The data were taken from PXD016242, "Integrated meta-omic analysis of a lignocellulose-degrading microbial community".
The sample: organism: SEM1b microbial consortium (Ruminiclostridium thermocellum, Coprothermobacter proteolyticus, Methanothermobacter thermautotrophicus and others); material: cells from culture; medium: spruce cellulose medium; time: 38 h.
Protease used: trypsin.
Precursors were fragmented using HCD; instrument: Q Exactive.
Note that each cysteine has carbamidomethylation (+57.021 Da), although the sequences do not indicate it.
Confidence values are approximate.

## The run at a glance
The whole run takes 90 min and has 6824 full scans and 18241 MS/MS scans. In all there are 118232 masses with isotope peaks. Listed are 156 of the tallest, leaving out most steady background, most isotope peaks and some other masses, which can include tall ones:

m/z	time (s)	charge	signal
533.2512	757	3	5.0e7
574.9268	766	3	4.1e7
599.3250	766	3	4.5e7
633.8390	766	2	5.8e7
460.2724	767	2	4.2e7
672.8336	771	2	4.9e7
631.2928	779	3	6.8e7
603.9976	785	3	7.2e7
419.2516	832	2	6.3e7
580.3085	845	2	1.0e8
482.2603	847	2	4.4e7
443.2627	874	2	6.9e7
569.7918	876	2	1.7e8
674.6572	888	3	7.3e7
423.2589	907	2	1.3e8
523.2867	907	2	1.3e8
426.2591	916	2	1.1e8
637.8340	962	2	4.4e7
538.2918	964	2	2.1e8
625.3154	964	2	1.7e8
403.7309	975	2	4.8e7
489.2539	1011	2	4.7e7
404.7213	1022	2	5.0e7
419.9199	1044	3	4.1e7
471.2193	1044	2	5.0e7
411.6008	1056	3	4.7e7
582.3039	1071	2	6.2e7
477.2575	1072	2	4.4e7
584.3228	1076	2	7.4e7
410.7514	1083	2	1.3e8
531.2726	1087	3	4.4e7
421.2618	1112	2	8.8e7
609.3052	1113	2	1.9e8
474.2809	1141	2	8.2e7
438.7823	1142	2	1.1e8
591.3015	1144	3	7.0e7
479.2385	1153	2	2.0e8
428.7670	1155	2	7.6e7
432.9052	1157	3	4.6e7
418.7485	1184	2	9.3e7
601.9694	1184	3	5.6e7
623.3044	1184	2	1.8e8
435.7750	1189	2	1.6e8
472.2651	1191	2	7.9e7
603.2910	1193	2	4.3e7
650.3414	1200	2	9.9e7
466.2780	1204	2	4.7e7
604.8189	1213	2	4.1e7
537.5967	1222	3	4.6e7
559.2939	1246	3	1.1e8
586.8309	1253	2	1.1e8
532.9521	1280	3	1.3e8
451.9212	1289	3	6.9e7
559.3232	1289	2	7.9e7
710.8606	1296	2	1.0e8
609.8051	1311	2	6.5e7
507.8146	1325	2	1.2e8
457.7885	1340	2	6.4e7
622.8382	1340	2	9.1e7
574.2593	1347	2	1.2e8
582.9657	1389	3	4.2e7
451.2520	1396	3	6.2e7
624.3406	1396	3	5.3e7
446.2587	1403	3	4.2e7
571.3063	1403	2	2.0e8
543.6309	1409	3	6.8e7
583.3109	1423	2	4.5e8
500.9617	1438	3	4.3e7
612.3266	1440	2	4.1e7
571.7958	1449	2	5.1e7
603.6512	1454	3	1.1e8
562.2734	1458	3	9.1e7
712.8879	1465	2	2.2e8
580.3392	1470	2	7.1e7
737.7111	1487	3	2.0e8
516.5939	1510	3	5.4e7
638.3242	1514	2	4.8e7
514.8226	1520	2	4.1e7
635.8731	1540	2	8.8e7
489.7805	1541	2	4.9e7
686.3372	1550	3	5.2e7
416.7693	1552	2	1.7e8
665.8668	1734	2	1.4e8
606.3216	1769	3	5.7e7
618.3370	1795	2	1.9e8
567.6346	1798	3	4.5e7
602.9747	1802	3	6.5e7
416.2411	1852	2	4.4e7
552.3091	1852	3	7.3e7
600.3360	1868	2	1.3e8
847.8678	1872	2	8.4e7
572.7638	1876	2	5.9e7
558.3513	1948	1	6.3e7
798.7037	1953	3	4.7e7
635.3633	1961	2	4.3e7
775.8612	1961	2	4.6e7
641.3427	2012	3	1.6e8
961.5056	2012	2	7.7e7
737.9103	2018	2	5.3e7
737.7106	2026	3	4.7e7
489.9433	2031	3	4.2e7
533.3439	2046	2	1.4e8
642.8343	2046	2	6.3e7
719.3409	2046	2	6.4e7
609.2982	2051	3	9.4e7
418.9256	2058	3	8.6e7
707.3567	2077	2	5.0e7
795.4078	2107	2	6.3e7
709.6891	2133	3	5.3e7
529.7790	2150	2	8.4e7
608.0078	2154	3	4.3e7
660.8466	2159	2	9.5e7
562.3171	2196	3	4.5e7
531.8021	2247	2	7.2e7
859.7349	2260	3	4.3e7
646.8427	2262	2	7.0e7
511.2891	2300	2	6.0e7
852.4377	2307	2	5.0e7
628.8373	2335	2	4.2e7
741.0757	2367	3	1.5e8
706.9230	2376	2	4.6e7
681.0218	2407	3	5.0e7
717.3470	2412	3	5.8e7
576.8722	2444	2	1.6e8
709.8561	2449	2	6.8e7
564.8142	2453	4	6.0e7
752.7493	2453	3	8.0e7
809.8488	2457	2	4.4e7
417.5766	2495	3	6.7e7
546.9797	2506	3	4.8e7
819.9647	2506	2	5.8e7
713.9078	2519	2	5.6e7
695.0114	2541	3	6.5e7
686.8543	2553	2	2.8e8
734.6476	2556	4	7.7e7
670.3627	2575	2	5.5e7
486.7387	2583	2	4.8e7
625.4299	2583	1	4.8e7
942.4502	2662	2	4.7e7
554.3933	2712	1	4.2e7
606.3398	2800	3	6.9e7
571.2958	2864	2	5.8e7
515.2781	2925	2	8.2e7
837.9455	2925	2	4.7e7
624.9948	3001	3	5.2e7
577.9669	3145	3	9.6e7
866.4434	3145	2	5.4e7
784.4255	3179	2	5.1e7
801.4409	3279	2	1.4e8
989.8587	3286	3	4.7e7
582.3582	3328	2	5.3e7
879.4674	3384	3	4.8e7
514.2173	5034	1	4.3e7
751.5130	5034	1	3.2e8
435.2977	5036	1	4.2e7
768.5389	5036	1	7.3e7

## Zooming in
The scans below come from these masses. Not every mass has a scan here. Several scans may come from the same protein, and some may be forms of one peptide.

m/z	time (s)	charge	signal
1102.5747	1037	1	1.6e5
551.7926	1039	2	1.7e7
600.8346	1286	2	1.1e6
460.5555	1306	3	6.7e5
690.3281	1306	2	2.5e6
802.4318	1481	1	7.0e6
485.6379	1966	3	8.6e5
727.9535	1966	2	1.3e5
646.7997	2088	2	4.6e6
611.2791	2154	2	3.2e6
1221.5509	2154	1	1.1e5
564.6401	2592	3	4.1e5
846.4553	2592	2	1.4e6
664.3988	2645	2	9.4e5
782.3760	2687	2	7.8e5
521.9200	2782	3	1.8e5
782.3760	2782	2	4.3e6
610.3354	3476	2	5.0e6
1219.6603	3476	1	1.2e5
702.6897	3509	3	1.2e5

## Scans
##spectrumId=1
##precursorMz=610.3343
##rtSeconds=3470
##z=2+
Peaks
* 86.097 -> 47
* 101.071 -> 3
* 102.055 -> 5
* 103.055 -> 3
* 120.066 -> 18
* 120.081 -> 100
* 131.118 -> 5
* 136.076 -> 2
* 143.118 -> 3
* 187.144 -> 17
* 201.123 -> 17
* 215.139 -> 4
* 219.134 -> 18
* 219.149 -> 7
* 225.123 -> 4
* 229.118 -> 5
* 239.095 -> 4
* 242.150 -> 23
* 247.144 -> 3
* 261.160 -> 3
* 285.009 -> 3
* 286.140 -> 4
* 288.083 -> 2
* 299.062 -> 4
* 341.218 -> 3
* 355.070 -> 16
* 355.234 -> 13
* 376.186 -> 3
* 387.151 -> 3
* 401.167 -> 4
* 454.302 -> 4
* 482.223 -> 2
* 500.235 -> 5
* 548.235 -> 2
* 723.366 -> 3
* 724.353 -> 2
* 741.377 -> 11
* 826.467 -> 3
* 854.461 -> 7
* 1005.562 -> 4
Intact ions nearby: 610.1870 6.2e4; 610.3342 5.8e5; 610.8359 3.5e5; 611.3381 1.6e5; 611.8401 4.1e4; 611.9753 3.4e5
Suggested sequence: IQLVGDDLFVT (prob. 99%)
Source protein: Enolase (eno, A3DBQ5, Acetivibrio thermocellus)
Interpreted peaks:
86.10,immonium L/I
101.07,immonium Q
102.06,y1-18
120.07,y1
120.08,immonium F
201.12,y2-18
219.13,y2
219.15,int. FV-28
225.12,b2-17
229.12,int. DL
242.15,b2
247.14,int. FV
261.16,int. LF
288.08,int. GDD
341.22,int. QLV
355.23,b3
376.19,int. DLF
387.15,int. VGDD
401.17,int. GDDL
454.30,b4
723.37,b7-18
724.35,b7-17
741.38,b7
826.47,a8
854.46,b8

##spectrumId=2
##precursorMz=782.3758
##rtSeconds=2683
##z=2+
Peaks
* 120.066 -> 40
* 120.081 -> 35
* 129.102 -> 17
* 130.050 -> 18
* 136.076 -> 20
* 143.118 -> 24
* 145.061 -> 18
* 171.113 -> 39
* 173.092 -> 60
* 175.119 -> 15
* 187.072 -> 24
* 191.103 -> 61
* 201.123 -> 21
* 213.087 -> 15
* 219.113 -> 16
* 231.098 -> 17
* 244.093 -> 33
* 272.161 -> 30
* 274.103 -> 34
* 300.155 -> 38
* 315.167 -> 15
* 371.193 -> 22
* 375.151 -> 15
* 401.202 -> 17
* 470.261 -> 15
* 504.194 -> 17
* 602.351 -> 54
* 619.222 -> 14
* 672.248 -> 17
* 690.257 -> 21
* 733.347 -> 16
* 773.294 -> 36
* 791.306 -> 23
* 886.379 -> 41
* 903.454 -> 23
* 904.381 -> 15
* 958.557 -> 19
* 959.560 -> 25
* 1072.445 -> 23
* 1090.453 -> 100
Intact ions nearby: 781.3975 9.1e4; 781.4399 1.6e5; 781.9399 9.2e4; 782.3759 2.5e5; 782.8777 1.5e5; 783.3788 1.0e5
Suggested sequence: SGETEDATIADIAVAT (prob. 99%)
Source protein: Enolase (eno, A3DBQ5, Acetivibrio thermocellus)
Interpreted peaks:
120.07,y1
143.12,int. AV-28
145.06,b2
171.11,int. AV
173.09,y2-18
187.07,int. GE
191.10,y2
213.09,int. ET-18
231.10,int. ET
272.16,y3-18
274.10,b3
300.16,int. IAD
371.19,int. ADIA
375.15,b4
401.20,int. DATI
504.19,b5
619.22,b6
672.25,b7-18
690.26,b7
773.29,b8-18
791.31,b8
886.38,b9-18
904.38,b9
1072.45,b11-18
1090.45,b11

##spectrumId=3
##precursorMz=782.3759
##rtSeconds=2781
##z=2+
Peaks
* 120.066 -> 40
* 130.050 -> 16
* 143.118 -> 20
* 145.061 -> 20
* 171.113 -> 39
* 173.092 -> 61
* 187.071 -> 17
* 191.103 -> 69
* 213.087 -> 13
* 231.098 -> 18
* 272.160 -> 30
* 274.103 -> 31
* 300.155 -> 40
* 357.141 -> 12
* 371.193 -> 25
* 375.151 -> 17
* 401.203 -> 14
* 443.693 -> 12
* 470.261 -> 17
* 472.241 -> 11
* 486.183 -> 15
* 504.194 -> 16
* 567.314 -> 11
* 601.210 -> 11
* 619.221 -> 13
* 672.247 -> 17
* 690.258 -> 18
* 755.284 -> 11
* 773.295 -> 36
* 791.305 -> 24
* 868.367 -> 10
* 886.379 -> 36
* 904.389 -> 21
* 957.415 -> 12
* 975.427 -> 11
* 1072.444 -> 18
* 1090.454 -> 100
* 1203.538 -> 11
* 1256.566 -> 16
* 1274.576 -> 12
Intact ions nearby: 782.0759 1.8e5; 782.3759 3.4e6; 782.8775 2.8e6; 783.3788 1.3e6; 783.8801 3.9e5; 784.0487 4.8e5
The same precursor as scan 2, but 2 min later. Recurring here: scan 2's b5, b6, b7, b8, b9, b11, y1 and y2.
Suggested sequence: SGETEDATIADIAVAT (prob. 99%)
Source protein: Enolase (eno, A3DBQ5, Acetivibrio thermocellus)
Interpreted peaks:
120.07,y1
143.12,int. AV-28
145.06,b2
171.11,int. AV
173.09,y2-18
187.07,int. GE
191.10,y2
213.09,int. ET-18
231.10,int. ET
272.16,y3-18
274.10,b3
300.16,int. IAD
357.14,b4-18
371.19,int. ADIA
375.15,b4
401.20,int. DATI
486.18,b5-18
504.19,b5
601.21,b6-18
619.22,b6
672.25,b7-18
690.26,b7
773.30,b8-18
791.31,b8
886.38,b9-18
904.39,b9
957.42,b10-18
975.43,b10
1072.44,b11-18
1090.45,b11
1203.54,b12
1256.57,b13-18
1274.58,b13

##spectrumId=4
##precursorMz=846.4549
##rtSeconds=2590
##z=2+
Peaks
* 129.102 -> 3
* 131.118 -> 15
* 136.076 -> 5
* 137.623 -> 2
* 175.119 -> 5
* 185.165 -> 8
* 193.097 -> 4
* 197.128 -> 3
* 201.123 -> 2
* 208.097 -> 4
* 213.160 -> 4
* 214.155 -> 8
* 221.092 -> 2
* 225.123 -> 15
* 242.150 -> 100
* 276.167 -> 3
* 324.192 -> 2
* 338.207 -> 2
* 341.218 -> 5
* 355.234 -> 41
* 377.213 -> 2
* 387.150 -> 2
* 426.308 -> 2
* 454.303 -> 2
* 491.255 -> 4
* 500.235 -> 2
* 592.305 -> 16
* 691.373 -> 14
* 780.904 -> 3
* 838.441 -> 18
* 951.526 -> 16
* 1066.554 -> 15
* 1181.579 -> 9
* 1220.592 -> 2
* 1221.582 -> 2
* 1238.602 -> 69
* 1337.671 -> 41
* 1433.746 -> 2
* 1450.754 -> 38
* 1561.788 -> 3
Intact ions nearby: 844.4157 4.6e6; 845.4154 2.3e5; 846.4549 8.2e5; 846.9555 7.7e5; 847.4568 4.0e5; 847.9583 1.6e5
Compared with scan 1, this peptide measures about 472.24 Da heavier. The peaks in common include that scan's b2, b3 and b4. Moved by the same mass: that scan's y1 to 592.31 (y5 here), y2 to 691.37 (y6 here).
Suggested sequence: IQLVGDDLFVTNTTR (prob. 99%)
Source protein: Enolase (eno, A3DBQ5, Acetivibrio thermocellus)
Interpreted peaks:
175.12,y1
185.17,int. LV-28
201.12,int. VT
213.16,int. LV
214.16,a2
225.12,b2-17
242.15,b2
276.17,y2
338.21,b3-17
341.22,int. QLV
355.23,b3
377.21,y3
387.15,int. VGDD
426.31,a4
454.30,b4
491.26,y4
592.31,y5
691.37,y6
780.90,y14-18^2+
838.44,y7
951.53,y8
1066.55,y9
1181.58,y10
1220.59,y11-18
1221.58,y11-17
1238.60,y11
1337.67,y12
1450.75,y13
1561.79,y14-17

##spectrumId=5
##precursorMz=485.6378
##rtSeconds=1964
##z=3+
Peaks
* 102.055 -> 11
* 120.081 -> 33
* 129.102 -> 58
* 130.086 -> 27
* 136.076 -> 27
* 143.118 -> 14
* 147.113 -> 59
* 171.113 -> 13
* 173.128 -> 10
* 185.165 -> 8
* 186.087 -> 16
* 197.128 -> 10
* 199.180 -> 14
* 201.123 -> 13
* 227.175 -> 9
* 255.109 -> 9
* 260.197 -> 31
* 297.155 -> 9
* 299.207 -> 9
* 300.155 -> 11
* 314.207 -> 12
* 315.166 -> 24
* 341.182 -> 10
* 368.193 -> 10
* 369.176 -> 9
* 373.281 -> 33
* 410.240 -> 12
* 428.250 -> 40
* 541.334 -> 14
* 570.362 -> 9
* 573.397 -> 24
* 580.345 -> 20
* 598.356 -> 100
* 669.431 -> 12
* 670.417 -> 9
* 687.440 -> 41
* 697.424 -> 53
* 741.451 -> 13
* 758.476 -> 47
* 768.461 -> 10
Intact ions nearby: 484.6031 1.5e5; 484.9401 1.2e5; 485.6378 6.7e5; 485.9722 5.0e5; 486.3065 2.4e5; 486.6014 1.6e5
Suggested sequence: KGIELGVANSILIK (prob. 99%)
Source protein: Enolase (eno, A3DBQ5, Acetivibrio thermocellus)
Interpreted peaks:
102.06,immonium E
129.10,y1-18
130.09,y1-17
143.12,int. GI-28
147.11,y1
171.11,int. GI
173.13,int. SI-28
186.09,int. AN
199.18,int. IL-28
201.12,int. SI
227.18,int. IL
260.20,y2
297.16,int. NSI-18
299.21,b3
300.16,int. GIE
314.21,int. SIL
315.17,int. NSI
373.28,y3
410.24,b4-18
428.25,b4
541.33,b5
570.36,a6
573.40,y5
580.35,b6-18
598.36,b6
669.43,y6-18
670.42,y6-17
687.44,y6
697.42,b7
741.45,y7-17
758.48,y7
768.46,b8

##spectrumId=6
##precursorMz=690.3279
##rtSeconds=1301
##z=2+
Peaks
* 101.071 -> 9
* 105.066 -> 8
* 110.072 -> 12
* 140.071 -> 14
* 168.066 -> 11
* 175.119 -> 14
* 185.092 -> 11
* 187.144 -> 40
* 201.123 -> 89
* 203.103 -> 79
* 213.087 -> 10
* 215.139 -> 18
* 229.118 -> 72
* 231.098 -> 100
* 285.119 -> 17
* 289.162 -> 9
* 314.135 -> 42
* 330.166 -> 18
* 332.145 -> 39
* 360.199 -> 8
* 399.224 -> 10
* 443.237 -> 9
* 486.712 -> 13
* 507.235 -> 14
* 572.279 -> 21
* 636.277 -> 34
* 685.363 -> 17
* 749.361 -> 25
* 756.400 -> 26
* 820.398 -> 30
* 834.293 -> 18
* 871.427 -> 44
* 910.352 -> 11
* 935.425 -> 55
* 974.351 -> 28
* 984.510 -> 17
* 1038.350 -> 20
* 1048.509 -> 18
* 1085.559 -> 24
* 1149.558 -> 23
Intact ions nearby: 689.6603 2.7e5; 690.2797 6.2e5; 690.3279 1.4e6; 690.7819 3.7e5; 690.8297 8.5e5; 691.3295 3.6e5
Suggested sequence: TETLDAIEM(+15.99)ANR (prob. 99%)
Source protein: Enolase (eno, A3DBQ5, Acetivibrio thermocellus)
Interpreted peaks:
175.12,y1
187.14,int. TL-28
201.12,int. LD-28
203.10,a2
213.09,b2-18
215.14,int. TL
229.12,int. LD
231.10,b2
289.16,y2
314.14,b3-18
330.17,int. TLD
332.15,b3
360.20,y3
443.24,y4-64
507.24,y4
572.28,y5-64
636.28,y5
685.36,y6-64
749.36,y6
756.40,y7-64
820.40,y7
871.43,y8-64
935.43,y8
984.51,y9-64
1048.51,y9
1085.56,y10-64
1149.56,y10

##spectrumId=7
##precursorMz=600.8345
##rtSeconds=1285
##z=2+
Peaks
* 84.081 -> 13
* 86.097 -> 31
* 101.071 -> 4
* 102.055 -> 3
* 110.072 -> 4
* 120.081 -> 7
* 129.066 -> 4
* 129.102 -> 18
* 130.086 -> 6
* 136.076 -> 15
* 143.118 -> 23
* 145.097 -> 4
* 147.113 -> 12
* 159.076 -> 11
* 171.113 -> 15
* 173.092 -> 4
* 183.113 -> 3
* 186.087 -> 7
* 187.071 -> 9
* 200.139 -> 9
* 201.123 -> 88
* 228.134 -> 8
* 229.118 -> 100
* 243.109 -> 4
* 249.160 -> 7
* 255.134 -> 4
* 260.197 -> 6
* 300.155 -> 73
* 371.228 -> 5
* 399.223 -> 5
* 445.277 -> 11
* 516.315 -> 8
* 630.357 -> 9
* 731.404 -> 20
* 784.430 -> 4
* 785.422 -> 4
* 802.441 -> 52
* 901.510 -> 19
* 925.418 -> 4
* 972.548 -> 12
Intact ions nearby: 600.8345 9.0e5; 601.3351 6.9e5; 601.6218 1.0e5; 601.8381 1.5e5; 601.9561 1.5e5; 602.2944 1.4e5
Suggested sequence: DIAVATNAGQIK (prob. 99%)
Source protein: Enolase (eno, A3DBQ5, Acetivibrio thermocellus)
Interpreted peaks:
84.08,immonium K-17
86.10,immonium L/I
101.07,immonium Q
129.07,int. AG
129.10,y1-18
130.09,y1-17
143.12,int. AV-28
145.10,int. AT-28
147.11,y1
171.11,int. AV
173.09,int. AT
186.09,int. NA
201.12,a2
229.12,b2
243.11,int. NAG
260.20,y2
300.16,b3
371.23,y3-17
399.22,b4
445.28,y4
516.32,y5
630.36,y6
731.40,y7
784.43,y8-18
785.42,y8-17
802.44,y8
901.51,y9
972.55,y10

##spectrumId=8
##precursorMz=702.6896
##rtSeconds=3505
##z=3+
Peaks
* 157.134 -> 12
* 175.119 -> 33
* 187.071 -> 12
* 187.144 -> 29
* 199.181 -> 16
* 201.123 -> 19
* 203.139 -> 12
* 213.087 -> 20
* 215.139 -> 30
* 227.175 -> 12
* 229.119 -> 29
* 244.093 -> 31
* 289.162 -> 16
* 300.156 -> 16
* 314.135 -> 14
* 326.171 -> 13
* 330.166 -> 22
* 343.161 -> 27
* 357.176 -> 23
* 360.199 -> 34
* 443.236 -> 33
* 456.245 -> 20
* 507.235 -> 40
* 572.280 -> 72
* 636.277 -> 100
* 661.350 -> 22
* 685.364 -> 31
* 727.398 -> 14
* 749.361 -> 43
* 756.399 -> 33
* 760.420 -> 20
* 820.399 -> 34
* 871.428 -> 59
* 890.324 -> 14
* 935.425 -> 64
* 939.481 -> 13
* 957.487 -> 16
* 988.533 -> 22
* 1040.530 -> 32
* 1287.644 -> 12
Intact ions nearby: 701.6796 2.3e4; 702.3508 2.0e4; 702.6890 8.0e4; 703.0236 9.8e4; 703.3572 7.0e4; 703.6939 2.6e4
Compared with scan 6, this peptide measures about 726.41 Da heavier. Recurring here: scan 6's y1, y2, y3, y4, y5, y6, y7 and y8. Shifted by that mass: that scan's b2 to 957.49 (b9 here).
Suggested sequence: VN(+0.98)QIGTLTETLDAIEM(+15.99)ANR (prob. 70%) / VNQ(+0.98)IGTLTETLDAIEM(+15.99)ANR (prob. 30%)
Source protein: Enolase (eno, A3DBQ5, Acetivibrio thermocellus)
Interpreted peaks, assuming the first:
175.12,y1
187.07,int. DA
187.14,int. TL-28
201.12,int. LD-28
215.14,int. TL
229.12,int. LD
244.09,int. N(+0.98)Q
289.16,y2
300.16,int. LDA
330.17,int. TLD
343.16,b3
357.18,int. N(+0.98)QI
360.20,y3
443.24,y4-64
456.25,b4
507.24,y4
572.28,y5-64
636.28,y5
685.36,y6-64
727.40,b7
749.36,y6
756.40,y7-64
820.40,y7
871.43,y8-64
935.43,y8
939.48,b9-18
957.49,b9
1040.53,b10-18

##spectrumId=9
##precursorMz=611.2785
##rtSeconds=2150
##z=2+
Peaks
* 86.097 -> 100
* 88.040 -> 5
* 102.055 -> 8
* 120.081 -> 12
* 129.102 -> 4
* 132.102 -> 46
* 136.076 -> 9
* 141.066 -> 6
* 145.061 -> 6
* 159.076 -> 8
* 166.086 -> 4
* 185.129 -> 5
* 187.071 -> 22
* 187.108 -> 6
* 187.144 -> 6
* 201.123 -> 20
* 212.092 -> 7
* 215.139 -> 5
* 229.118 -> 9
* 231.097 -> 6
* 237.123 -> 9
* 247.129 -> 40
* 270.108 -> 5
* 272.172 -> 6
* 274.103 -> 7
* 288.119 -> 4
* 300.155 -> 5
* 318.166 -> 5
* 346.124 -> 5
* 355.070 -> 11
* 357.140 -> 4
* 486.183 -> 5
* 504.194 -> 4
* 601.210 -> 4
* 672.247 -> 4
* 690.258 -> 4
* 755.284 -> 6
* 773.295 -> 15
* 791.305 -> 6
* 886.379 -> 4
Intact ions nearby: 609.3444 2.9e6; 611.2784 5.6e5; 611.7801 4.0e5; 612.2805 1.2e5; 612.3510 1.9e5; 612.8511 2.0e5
Relative to scan 2, the neutral mass is about 342.19 Da lighter. Recurring here: scan 2's b2, b3, b5, b7 and b8.
Suggested sequence: SGETEDATIADI (prob. 99%)
Source protein: Enolase (eno, A3DBQ5, Acetivibrio thermocellus)
Interpreted peaks:
86.10,immonium L/I
88.04,immonium D
102.06,immonium E
132.10,y1
145.06,b2
159.08,int. GE-28
185.13,int. IA
187.07,int. GE
187.14,int. TI-28
215.14,int. TI
229.12,y2-18
231.10,int. ET
247.13,y2
270.11,int. GET-18
274.10,b3
288.12,int. GET
300.16,y3-18
318.17,y3
346.12,int. TED
357.14,b4-18
486.18,b5-18
504.19,b5
601.21,b6-18
672.25,b7-18
690.26,b7
773.30,b8-18
791.31,b8
886.38,b9-18

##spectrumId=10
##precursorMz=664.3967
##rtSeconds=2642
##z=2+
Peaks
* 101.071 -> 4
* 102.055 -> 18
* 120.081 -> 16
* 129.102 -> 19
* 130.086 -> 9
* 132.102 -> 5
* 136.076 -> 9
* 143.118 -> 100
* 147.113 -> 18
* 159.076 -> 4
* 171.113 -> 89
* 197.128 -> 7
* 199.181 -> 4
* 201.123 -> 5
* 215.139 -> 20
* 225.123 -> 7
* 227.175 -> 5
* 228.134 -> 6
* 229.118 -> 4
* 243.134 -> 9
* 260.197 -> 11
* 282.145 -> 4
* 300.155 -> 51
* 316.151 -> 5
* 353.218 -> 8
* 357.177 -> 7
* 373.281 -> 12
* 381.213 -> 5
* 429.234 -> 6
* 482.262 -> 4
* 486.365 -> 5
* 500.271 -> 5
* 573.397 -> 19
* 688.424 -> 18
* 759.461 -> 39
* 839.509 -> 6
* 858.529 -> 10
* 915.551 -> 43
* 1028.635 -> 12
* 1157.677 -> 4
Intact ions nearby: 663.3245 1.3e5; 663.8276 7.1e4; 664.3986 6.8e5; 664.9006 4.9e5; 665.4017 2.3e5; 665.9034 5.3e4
Compared with scan 5, the neutral mass is about 127.11 Da lighter. Shared peaks include that scan's y1, y2, y3 and y5.
Suggested sequence: GIELGVAN(+0.98)SILIK (prob. 99%)
Source protein: Enolase (eno, A3DBQ5, Acetivibrio thermocellus)
Interpreted peaks:
102.06,immonium E
129.10,y1-18
130.09,y1-17
143.12,a2
147.11,y1
171.11,b2
199.18,int. IL-28
201.12,int. SI
215.14,int. IE-28
225.12,int. IE-18
227.18,int. IL
228.13,int. GVA
243.13,int. IE
260.20,y2
282.15,b3-18
300.16,b3
316.15,int. N(+0.98)SI
373.28,y3
429.23,int. N(+0.98)SIL
486.37,y4
573.40,y5
688.42,y6
759.46,y7
858.53,y8
915.55,y9
1028.64,y10
1157.68,y11

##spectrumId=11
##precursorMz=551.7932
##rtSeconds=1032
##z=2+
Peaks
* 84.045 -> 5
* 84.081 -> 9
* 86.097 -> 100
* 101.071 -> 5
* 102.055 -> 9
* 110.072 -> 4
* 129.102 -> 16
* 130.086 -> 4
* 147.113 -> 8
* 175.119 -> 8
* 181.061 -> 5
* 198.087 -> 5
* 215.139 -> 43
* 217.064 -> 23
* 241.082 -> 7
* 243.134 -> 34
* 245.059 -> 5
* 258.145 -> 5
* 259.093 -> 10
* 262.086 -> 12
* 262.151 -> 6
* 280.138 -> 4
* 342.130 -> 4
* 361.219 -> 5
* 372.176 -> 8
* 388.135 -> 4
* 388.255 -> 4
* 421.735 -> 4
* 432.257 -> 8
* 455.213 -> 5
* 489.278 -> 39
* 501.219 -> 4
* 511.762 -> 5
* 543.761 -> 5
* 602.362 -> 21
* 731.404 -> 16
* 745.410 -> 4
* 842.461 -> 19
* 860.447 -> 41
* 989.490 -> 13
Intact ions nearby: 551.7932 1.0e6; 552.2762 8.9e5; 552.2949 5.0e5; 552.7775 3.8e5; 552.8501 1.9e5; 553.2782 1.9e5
Suggested sequence: IEEEIGAVSR (prob. 99%)
Source protein: Enolase (eno, A3DBQ5, Acetivibrio thermocellus)
Interpreted peaks:
84.05,immonium E-18
86.10,immonium L/I
102.06,immonium E
175.12,y1
215.14,a2
241.08,int. EE-18
243.13,b2
258.15,int. AVS
259.09,int. EE
262.15,y2
361.22,y3
372.18,b3
388.14,int. EEE
432.26,y4
489.28,y5
501.22,b4
602.36,y6
731.40,y7
860.45,y8
989.49,y9

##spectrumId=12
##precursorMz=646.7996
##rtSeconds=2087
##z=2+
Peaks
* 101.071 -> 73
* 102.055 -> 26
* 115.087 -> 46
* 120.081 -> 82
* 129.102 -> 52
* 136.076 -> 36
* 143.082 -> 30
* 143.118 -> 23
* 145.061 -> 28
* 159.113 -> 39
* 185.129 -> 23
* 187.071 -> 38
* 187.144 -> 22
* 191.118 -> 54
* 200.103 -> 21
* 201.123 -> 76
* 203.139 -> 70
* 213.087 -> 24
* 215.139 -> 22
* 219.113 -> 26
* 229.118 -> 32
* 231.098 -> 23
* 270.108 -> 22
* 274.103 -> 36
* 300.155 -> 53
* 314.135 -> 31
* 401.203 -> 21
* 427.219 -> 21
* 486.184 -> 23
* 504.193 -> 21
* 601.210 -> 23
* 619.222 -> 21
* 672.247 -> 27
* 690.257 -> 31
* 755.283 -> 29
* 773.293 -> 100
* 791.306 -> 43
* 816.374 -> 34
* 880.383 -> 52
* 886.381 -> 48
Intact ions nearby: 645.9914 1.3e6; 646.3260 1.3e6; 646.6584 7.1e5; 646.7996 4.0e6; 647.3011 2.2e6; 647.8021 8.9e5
Against scan 9, this peptide measures about 71.04 Da heavier. Recurring here: that scan's b2, b3, b5, b7 and b8. Moved by the same mass: that scan's y1 to 203.14 (y2 here).
Suggested sequence: SGETEDATIADIA (prob. 99%)
Source protein: Enolase (eno, A3DBQ5, Acetivibrio thermocellus)
Interpreted peaks:
102.06,immonium E
145.06,b2
185.13,y2-18
203.14,y2
274.10,b3
300.16,y3-18
401.20,int. DATI
486.18,b5-18
504.19,b5
601.21,b6-18
619.22,b6
672.25,b7-18
690.26,b7
773.29,b8-18
791.31,b8
886.38,b9-18

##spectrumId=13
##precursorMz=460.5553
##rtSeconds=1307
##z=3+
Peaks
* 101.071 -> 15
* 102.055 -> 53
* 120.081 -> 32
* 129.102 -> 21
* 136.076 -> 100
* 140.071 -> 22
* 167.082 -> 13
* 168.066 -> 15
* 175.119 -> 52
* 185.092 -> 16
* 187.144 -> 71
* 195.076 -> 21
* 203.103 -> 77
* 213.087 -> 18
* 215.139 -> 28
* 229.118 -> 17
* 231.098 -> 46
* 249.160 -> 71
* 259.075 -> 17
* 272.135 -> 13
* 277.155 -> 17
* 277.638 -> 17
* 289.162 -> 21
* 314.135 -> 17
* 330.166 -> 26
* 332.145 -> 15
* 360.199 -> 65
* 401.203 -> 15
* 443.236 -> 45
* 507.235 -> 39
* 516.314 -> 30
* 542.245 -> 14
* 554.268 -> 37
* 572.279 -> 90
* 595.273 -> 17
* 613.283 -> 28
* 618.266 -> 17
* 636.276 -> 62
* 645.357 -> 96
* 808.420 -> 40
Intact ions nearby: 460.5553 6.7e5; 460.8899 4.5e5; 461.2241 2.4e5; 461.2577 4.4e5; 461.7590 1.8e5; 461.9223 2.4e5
The same neutral mass as scan 6, at another charge and at about the same time. Recurring here: that scan's b2, b3, y1, y2, y3, y4 and y5.
Suggested sequence: TETLDAIEM(+15.99)ANR (prob. 99%)
Source protein: Enolase (eno, A3DBQ5, Acetivibrio thermocellus)
Interpreted peaks:
102.06,immonium E
175.12,y1
203.10,a2
213.09,b2-18
231.10,b2
272.14,y2-17
289.16,y2
314.14,b3-18
330.17,int. TLD
332.15,b3
360.20,y3
401.20,int. TLDA
443.24,y4-64
507.24,y4
542.25,b5-18
572.28,y5-64
613.28,b6-18
618.27,y5-18
636.28,y5

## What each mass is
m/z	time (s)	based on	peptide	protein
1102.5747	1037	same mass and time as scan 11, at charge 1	IEEEIGAVSR	eno
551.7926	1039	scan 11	IEEEIGAVSR	eno
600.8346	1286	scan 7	DIAVATNAGQIK	eno
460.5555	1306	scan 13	TETLDAIEM(+15.99)ANR	eno
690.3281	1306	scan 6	TETLDAIEM(+15.99)ANR	eno
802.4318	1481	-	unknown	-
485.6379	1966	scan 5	KGIELGVANSILIK	eno
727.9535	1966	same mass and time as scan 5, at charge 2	KGIELGVANSILIK	eno
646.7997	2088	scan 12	SGETEDATIADIA	eno
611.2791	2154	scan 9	SGETEDATIADI	eno
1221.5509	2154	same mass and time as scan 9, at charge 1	SGETEDATIADI	eno
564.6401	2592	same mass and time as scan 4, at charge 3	IQLVGDDLFVTNTTR	eno
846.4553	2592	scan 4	IQLVGDDLFVTNTTR	eno
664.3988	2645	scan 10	GIELGVAN(+0.98)SILIK	eno
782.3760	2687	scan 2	SGETEDATIADIAVAT	eno
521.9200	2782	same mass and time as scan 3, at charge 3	SGETEDATIADIAVAT	eno
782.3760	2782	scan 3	SGETEDATIADIAVAT	eno
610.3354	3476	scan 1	IQLVGDDLFVT	eno
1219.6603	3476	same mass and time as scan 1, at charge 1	IQLVGDDLFVT	eno
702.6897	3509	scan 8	VN(+0.98)QIGTLTETLDAIEM(+15.99)ANR (site uncertain)	eno

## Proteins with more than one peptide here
- Scans 1, 2, 3, 4, 5, 6, 7, 8, 9, 10, 11, 12 and 13: 11 peptides of Enolase (eno, A3DBQ5, Acetivibrio thermocellus). These scans cover residues 311-325, 328-360, 371-392 and 411-420 of its 433 residues.